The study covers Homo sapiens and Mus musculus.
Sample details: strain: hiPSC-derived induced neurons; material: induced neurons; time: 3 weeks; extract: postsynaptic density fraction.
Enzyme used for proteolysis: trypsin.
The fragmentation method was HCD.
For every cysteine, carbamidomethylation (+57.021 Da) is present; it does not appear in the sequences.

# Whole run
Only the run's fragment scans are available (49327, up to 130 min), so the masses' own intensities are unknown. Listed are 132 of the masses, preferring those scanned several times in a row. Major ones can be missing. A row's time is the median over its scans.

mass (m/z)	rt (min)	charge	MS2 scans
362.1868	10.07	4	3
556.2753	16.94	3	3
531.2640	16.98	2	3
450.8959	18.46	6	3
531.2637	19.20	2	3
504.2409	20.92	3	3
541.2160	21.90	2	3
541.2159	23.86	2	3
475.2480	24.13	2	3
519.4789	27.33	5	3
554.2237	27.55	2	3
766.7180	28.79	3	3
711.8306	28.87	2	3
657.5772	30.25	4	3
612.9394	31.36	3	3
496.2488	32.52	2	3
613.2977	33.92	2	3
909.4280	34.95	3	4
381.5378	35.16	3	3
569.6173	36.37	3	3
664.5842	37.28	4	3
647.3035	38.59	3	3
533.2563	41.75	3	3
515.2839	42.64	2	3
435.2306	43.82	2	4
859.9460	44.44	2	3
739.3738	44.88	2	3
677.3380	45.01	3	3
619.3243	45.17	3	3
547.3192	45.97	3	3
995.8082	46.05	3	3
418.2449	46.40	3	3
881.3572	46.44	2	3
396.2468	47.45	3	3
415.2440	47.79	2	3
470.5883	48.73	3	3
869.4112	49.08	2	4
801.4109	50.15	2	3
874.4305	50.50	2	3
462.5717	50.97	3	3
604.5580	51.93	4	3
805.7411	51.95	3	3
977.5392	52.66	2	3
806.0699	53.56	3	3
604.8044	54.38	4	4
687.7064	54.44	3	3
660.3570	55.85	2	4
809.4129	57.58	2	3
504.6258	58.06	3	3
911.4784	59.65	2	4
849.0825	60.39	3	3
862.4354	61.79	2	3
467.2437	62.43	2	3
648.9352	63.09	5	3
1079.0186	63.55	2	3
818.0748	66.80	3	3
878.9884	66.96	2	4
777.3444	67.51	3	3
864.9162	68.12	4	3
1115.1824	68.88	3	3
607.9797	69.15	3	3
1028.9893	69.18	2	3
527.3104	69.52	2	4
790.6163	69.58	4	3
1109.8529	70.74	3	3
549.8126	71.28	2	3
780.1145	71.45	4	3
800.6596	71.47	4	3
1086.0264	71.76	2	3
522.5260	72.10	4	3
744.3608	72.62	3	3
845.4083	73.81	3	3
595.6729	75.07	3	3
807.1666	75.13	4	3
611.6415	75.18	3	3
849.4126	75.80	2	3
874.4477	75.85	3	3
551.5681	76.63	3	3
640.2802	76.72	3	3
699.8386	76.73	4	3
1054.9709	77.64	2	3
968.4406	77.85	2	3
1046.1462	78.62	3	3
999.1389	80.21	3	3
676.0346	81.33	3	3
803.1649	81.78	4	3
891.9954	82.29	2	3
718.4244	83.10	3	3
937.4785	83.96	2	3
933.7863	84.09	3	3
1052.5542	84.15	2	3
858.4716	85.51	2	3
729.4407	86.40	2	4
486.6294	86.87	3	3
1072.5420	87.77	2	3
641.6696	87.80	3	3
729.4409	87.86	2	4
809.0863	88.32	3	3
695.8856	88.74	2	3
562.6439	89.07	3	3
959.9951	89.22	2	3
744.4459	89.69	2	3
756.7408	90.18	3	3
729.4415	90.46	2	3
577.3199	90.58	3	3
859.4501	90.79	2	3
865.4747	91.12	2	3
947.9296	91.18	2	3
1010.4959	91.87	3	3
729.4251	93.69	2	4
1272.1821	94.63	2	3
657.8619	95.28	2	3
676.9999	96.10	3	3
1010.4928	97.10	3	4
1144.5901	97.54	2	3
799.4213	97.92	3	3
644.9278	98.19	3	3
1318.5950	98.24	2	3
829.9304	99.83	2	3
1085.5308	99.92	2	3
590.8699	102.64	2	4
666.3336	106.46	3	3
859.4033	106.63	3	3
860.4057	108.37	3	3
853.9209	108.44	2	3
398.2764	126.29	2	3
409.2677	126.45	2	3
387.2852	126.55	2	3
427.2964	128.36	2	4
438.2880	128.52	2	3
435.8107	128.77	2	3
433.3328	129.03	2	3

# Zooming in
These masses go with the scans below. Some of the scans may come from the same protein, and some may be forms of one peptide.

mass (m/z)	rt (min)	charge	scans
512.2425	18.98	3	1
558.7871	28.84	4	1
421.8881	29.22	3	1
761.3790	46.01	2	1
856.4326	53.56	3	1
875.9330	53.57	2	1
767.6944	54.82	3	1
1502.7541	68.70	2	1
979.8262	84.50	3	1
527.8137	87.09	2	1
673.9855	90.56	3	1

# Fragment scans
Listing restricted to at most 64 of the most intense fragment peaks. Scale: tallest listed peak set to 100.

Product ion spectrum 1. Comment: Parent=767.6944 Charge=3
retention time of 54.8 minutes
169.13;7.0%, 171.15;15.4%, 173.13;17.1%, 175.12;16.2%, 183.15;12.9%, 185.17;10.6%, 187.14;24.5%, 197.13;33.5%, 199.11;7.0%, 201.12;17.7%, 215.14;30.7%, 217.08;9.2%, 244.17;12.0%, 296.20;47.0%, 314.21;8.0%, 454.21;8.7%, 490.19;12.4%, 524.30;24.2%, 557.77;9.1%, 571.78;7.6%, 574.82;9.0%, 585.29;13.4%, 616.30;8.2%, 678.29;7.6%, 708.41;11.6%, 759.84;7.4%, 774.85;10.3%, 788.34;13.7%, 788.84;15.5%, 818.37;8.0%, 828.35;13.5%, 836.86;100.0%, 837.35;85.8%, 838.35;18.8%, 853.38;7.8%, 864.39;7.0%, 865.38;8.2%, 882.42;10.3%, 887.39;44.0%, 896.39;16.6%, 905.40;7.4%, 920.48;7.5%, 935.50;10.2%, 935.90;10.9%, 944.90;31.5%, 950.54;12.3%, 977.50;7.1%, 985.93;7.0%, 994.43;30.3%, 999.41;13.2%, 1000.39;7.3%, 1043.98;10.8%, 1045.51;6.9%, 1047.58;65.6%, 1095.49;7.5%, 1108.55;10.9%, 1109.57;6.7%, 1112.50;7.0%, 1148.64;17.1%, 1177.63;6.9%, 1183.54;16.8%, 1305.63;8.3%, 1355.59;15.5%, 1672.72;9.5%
Top hit: LTVVDTPGYGDAINCRDCFK, probability 99%
Source protein: Septin-2 (SEPTIN2, Q15019)
Fragment assignments:
TV-CO internal	173.13
a2	187.14
b2-H2O	197.13
TP internal	199.11
TV internal	201.12
b2	215.14
DT internal	217.08
b3-H2O	296.20
b3	314.21
y3	454.21
y11^2	678.29
y13^2	788.34
y13^2 isotope	788.84
y14-NH3^2	828.35
y14^2	836.86
y15^2	887.39
y16-H2O^2	935.90
y16^2	944.90
y17-NH3^2	985.93
y17^2	994.43
y7	999.41
y18^2	1043.98
y8	1112.50
y9	1183.54
y11	1355.59
y14	1672.72

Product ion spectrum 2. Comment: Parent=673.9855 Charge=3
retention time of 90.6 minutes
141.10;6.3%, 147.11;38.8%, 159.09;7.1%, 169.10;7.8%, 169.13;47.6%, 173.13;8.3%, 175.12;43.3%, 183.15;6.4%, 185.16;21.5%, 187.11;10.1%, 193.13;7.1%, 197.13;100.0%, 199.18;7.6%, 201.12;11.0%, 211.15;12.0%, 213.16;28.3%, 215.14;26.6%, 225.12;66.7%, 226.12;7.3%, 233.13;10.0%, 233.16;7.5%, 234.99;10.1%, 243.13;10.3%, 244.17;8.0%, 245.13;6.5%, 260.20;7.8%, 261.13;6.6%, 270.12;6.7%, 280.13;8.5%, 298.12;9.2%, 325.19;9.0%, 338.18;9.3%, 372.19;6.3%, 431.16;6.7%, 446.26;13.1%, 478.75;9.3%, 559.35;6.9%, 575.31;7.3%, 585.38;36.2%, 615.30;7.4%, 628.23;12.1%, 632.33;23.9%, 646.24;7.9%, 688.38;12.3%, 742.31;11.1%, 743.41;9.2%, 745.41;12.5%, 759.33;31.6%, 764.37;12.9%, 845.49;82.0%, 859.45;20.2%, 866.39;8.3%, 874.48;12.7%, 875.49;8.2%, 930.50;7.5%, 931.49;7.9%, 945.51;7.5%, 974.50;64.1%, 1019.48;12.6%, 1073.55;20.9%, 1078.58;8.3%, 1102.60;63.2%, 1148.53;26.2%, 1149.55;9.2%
Top hit: [Acetyl]-SWDTNLIECNLDQELK, probability 90%
Source protein: Microtubule-associated protein 1B (MAP1B, P46821)
Fragment assignments:
y1	147.11
imm(W)	159.09
y2	260.20
b2-H2O	298.12
b3	431.16
y5-NH3	615.30
b5-H2O	628.23
y5	632.33
b5	646.24
b6-NH3	742.31
y6	745.41
b6	759.33
y7	859.45
y8	1019.48
y9	1148.53

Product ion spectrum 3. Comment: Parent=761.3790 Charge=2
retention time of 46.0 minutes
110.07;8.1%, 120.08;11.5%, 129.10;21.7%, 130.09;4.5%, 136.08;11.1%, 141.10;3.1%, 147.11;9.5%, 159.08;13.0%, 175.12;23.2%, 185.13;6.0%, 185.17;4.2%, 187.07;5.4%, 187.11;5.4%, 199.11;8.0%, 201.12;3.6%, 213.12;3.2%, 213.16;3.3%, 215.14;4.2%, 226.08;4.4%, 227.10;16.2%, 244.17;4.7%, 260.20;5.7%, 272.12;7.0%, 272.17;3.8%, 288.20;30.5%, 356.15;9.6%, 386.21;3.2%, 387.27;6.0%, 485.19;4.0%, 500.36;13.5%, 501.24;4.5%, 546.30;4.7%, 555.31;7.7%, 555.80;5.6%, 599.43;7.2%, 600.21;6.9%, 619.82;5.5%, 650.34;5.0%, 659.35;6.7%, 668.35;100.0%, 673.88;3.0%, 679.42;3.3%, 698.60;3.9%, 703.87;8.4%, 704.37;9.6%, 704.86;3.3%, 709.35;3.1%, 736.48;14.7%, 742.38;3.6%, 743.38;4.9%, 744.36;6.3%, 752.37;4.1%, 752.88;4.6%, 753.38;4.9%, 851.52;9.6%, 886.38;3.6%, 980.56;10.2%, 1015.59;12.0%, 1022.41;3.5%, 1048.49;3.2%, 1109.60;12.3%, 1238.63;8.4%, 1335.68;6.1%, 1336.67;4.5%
Top hit: KFEEEELDDVLR, probability 90%
Source protein: Probable JmjC domain-containing histone demethylation protein 2C (Jmjd1c, Q69ZK6, Mus musculus)
Fragment assignments:
imm(F)	120.08
y1	175.12
y2	288.20
y3	387.27
precursor-H2O^2	752.37
precursor-NH3^2	752.88
precursor-NH3^2 isotope	753.38

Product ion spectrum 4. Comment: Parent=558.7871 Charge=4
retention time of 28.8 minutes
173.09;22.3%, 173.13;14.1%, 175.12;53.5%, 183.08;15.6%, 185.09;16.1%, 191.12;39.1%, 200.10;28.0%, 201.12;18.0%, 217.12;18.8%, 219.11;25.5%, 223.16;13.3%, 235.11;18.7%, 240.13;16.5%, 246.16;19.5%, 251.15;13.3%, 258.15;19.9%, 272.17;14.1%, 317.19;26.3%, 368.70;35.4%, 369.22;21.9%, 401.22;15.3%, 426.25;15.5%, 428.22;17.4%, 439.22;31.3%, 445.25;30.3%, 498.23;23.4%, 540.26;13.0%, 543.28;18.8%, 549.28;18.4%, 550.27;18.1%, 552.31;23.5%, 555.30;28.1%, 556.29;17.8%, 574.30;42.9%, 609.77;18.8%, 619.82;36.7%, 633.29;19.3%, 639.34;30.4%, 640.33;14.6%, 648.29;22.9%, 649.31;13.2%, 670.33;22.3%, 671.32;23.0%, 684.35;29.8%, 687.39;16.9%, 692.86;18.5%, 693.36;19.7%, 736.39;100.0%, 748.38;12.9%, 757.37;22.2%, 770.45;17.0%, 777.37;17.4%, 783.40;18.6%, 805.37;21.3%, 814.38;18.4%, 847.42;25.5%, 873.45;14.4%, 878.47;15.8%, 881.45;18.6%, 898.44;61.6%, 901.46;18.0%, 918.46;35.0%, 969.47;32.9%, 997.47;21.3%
Top hit: SSEKKPLPGNAEEQPSLYEK picked at isotope +1, probability 90%
Source protein: Novel acetylcholine receptor chaperone (TMEM35A, Q53FP2)
Fragment assignments:
y2-H2O	258.15
y6^2	368.70
y3	439.22
b5-NH3	543.28
y4	552.31
b11^2	555.30
b12^2	619.82
y5	639.34
b6-NH3	640.33
b13^2	684.35
y6	736.39
b14^2	748.38
b7	770.45
y7-NH3	847.42

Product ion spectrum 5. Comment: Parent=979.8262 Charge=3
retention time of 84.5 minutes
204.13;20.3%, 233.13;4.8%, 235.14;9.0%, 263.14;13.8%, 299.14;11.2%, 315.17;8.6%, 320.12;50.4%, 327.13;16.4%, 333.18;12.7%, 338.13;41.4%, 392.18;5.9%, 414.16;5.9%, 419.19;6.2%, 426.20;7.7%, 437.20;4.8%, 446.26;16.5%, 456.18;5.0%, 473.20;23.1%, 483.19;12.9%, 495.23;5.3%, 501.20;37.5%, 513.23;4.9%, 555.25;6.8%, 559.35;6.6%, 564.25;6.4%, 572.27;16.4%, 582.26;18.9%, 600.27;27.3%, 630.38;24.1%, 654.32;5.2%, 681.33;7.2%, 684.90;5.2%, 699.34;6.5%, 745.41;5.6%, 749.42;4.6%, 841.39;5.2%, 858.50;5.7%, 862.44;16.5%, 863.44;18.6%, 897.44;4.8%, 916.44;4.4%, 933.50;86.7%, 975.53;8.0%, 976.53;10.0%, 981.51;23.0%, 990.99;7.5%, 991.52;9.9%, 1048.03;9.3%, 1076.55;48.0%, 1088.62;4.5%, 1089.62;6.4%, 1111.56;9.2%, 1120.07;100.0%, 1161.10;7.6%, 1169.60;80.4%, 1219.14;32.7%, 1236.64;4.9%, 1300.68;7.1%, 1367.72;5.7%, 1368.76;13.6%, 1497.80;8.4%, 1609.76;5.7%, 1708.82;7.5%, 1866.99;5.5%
Top hit: SSYYVVSGNDPAAEEPSRAVLDALLEGK, probability 99%
Source protein: Microtubule-associated protein 1B (MAP1B, P46821)
Fragment assignments:
y2	204.13
YV-CO internal	235.14
YV internal	263.14
YY-CO internal	299.14
y3-H2O	315.17
b3-H2O	320.12
YY internal	327.13
y3	333.18
b3	338.13
SYY internal	414.16
YYV internal	426.20
y4	446.26
a4	473.20
b4-H2O	483.19
b4	501.20
SYYV internal	513.23
y5	559.35
a5	572.27
b5-H2O	582.26
b5	600.27
y6	630.38
b6-H2O	681.33
y13^2	684.90
b6	699.34
y7	745.41
y14^2	749.42
y8	858.50
y18^2	933.50
y20^2	1048.03
y21^2	1076.55
y22-NH3^2	1111.56
y22^2	1120.07
y23^2	1169.60
y24^2	1219.14
y25^2	1300.68

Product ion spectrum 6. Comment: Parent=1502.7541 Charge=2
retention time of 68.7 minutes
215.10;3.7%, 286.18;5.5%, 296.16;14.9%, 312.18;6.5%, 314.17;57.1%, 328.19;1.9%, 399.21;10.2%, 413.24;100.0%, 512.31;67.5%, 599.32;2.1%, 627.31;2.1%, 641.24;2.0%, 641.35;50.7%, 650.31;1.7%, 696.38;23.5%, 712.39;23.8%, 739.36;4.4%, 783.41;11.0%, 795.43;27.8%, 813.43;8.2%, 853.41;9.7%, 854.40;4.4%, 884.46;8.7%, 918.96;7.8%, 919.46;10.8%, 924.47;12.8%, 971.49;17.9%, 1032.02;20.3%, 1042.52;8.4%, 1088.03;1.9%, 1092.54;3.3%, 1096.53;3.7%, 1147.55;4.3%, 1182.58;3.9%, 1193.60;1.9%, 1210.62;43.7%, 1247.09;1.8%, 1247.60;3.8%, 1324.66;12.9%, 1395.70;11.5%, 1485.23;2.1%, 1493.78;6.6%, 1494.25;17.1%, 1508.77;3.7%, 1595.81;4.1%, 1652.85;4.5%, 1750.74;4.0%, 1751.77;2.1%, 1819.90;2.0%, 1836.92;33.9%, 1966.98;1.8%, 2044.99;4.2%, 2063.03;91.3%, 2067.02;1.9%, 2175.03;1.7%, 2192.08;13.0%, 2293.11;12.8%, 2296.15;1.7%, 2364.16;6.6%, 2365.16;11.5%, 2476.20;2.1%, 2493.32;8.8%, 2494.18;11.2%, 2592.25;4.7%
Top hit: [Acetyl]-ATVVVEATEPEPSGSIANPAASTSPSLSHR, probability 99%
Source protein: Microtubule-associated protein 1B (MAP1B, P46821)
Fragment assignments:
b2	215.10
a3	286.18
b3-H2O	296.16
y2	312.18
b3	314.17
VVE internal	328.19
y3	399.21
b4	413.24
b5	512.31
y5	599.32
b6	641.35
y6	696.38
b7	712.39
y7	783.41
b8-H2O	795.43
b8	813.43
y8	884.46
y19^2	918.96
y19^2 isotope	919.46
b9-H2O	924.47
y9	971.49
y21^2	1032.02
y10	1042.52
y22^2	1096.53
y24^2	1182.58
y12-NH3	1193.60
y12	1210.62
y25^2	1247.09
y25^2 isotope	1247.60
y13	1324.66
y14	1395.70
precursor-NH3^2	1494.25
y15	1508.77
y16	1595.81
y19-NH3	1819.90
y19	1836.92
y21-H2O	2044.99
y21	2063.03
y22-NH3	2175.03
y23	2293.11
y24	2364.16
y24 isotope	2365.16
y26	2592.25

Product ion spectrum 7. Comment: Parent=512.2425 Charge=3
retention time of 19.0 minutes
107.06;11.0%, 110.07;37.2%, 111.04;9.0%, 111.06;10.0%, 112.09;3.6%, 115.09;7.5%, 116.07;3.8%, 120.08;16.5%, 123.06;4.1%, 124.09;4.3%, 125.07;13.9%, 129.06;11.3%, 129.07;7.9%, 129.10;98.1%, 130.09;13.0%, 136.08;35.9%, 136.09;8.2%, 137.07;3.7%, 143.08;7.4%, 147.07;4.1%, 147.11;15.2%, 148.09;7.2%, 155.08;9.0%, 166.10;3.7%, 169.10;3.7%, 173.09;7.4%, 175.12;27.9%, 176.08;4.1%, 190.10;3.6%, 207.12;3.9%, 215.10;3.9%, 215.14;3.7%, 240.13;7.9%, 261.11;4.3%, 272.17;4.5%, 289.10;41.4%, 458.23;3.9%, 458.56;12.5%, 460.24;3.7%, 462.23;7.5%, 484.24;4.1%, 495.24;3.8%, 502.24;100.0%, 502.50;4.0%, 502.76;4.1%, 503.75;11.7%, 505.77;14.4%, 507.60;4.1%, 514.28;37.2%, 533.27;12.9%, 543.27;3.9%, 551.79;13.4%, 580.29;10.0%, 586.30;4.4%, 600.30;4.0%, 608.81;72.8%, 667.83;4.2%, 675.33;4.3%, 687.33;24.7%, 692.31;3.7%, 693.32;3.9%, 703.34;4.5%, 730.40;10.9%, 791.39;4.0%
Top hit: unidentified

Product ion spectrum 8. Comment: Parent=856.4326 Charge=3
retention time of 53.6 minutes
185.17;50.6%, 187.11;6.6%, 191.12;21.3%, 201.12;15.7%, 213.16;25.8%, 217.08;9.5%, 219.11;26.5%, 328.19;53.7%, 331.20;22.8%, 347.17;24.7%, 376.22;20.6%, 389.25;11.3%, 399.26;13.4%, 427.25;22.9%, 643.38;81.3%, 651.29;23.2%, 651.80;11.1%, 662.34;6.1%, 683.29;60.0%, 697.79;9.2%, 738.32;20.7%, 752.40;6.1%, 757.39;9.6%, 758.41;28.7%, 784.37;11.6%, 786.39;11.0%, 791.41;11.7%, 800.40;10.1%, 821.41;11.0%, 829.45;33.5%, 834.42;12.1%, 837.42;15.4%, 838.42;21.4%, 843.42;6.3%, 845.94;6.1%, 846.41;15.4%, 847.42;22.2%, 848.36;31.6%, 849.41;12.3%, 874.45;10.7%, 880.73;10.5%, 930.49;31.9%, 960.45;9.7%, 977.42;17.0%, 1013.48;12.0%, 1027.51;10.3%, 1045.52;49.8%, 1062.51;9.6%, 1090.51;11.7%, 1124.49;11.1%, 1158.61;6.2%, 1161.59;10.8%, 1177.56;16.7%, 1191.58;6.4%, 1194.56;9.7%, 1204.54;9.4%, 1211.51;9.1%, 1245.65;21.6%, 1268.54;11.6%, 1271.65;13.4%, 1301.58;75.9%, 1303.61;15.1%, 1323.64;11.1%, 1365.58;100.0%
Top hit: LVDVICEKM[Oxidation]SESLDTADPAVTGAK picked at isotope +2, probability 90%
Source protein: Ras-related protein Rab-3A (RAB3A, P20336)
Fragment assignments:
a2	185.17
y2-NH3	201.12
b2	213.16
b3	328.19
y4	376.22
a4	399.26
b4	427.25
y7	643.38
b11-H2O^2	651.80
y8	758.41
y9	829.45
precursor-CH4SO^3	834.42
y10	930.49
y11-H2O	1027.51
y11	1045.52
y12	1158.61
b10	1191.58
y13	1245.65
b11-NH3	1303.61

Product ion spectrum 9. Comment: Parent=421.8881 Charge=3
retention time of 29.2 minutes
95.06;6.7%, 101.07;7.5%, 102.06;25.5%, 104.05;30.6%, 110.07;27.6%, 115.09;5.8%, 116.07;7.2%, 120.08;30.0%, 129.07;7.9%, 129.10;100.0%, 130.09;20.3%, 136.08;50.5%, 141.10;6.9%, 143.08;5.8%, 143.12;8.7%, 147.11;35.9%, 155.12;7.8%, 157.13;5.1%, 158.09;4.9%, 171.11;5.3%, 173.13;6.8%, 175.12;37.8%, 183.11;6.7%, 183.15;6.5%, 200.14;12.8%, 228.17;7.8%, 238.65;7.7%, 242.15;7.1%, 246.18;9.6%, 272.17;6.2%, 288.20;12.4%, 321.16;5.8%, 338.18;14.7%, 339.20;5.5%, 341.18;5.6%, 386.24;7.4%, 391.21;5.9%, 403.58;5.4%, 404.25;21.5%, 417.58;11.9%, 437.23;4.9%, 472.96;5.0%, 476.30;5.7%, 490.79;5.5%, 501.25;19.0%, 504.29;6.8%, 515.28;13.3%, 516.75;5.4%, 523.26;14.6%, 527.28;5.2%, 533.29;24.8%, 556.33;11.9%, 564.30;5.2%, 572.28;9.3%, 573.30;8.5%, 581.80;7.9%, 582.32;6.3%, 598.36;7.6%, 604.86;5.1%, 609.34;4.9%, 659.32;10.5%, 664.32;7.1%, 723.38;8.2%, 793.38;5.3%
Top hit: YRAITSAYYR, probability 99%
Source protein: Ras-related protein Rab-11B (RAB11B, Q15907) (or a close relative)
Fragment assignments:
imm(Y)	136.08
y1-NH3	158.09
y1	175.12
y2-NH3	321.16
y2	338.18
b3	391.21
y7^2	437.23
a4	476.30
y3	501.25
b4	504.29
y4	572.28
y5	659.32

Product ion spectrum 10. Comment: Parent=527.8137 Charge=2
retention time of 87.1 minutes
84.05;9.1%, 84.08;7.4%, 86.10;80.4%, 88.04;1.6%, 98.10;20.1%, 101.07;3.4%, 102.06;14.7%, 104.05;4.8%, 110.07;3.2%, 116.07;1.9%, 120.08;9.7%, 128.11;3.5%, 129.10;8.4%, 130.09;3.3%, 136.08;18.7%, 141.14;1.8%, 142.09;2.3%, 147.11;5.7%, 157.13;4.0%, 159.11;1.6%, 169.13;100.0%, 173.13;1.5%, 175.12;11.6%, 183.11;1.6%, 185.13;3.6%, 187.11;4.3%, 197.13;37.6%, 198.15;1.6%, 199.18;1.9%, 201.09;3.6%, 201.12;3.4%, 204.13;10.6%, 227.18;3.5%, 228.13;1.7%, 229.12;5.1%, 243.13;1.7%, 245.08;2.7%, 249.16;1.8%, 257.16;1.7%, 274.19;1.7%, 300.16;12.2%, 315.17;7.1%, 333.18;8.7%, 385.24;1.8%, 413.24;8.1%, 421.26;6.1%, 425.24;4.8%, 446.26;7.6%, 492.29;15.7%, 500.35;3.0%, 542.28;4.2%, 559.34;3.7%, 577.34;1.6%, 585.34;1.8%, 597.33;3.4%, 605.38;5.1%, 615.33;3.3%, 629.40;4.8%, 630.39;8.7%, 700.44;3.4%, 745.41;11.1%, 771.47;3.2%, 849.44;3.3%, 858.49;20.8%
Relative to scan 5, the neutral mass is about 1882.84 Da lighter. Shared peaks include that scan's y2, y3, y4, y5, y7 and y8.
Top hit: [Delta:H(2)C(2)]-AVLDALLEGK, probability 85%
Source protein: Microtubule-associated protein 1B (MAP1B, P46821) (or a close relative)
Fragment assignments:
imm(E-H2O)	84.05
imm(K-NH3)	84.08
imm(L/I)	86.10
imm(D)	88.04
imm(E)	102.06
y1-H2O	129.10
y1-NH3	130.09
y1	147.11
AL-CO internal	157.13
a2	169.13
AL internal	185.13
y2-NH3	187.11
b2	197.13
LL-CO internal	199.18
LD-CO internal	201.12
y2	204.13
LL internal	227.18
LD internal	229.12
LE internal	243.13
LDA internal	300.16
y3-H2O	315.17
y3	333.18
LDAL internal	413.24
b4	425.24
y4	446.26
y5	559.34
y7	745.41
y8	858.49

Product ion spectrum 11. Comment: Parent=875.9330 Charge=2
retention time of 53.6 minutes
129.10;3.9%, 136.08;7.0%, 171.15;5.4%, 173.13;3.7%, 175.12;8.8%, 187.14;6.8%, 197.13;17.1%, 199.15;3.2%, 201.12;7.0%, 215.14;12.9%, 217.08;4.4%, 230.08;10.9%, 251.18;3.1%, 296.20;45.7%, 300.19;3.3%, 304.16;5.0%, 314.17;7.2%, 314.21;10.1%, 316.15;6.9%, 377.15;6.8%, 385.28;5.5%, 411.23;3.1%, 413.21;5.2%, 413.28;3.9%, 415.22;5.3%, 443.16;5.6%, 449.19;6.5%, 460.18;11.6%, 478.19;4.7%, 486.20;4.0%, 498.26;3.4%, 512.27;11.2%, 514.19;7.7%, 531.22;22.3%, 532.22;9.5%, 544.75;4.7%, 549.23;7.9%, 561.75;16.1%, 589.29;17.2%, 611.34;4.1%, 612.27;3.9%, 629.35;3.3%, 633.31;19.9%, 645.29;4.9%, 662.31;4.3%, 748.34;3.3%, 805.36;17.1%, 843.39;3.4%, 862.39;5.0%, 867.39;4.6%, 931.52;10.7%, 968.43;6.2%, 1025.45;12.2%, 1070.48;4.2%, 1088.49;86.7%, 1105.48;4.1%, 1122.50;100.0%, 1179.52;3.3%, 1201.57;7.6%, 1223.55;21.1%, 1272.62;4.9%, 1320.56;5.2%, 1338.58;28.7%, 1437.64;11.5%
Compared with scan 1, the neutral mass is about 550.21 Da lighter. The peaks in common include scan 1's b2 and b3. Shifted by that mass, divided by the ion's charge: scan 1's y7 to 449.19 (y3 here), y9 to 633.31 (y5 here), y11 to 805.36 (y7 here), y14 to 1122.50 (y10 here), y14^2 to 561.75 (y10^2 here).
Top hit: LTVVDTPGYGDAINCR, probability 90%
Source protein: Septin-2 (SEPTIN2, Q15019)
Fragment assignments:
imm(Y)	136.08
VV-CO internal	171.15
TV-CO internal	173.13
y1	175.12
a2	187.14
b2-H2O	197.13
VV internal	199.15
TV internal	201.12
b2	215.14
DT internal	217.08
b3-H2O	296.20
TVV internal	300.19
VVD internal	314.17
b3	314.21
VDT internal	316.15
a4	385.28
VDTP internal	413.21
b4	413.28
TVVD internal	415.22
y3	449.19
y10^2	561.75
b6-H2O	611.34
b6	629.35
y5	633.31
y6	748.34
y7	805.36
y8	968.43
y9	1025.45
y10-NH3	1105.48
y10	1122.50
y11	1223.55
y12-H2O	1320.56
y12	1338.58
y13	1437.64

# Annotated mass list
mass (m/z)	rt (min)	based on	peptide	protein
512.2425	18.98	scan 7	not assigned	-
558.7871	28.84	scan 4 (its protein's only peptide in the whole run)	SSEKKPLPGNAEEQPSLYEK picked at isotope +1	TMEM35A (rests on one peptide)
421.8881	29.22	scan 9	YRAITSAYYR	RAB11B (or a close relative)
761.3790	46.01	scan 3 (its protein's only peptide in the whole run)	KFEEEELDDVLR	Jmjd1c (rests on one peptide)
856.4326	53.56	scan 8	LVDVICEKM[Oxidation]SESLDTADPAVTGAK picked at isotope +2	RAB3A
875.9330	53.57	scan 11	LTVVDTPGYGDAINCR	SEPTIN2
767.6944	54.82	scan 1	LTVVDTPGYGDAINCRDCFK	SEPTIN2
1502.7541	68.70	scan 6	[Acetyl]-ATVVVEATEPEPSGSIANPAASTSPSLSHR	MAP1B
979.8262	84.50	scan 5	SSYYVVSGNDPAAEEPSRAVLDALLEGK	MAP1B
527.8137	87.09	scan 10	[Delta:H(2)C(2)]-AVLDALLEGK	MAP1B (or a close relative)
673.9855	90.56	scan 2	[Acetyl]-SWDTNLIECNLDQELK	MAP1B

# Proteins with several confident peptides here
- Scans 1 and 11: 2 peptides of Septin-2 (SEPTIN2, Q15019). These scans cover residues 97-116 of its 361 residues.
- Scans 2, 5, 6 and 10: 4 peptides of Microtubule-associated protein 1B (MAP1B, P46821). These scans cover residues 2-31, 65-80 and 2382-2409 of its 2468 residues. 1 of the peptides could also come from a close relative.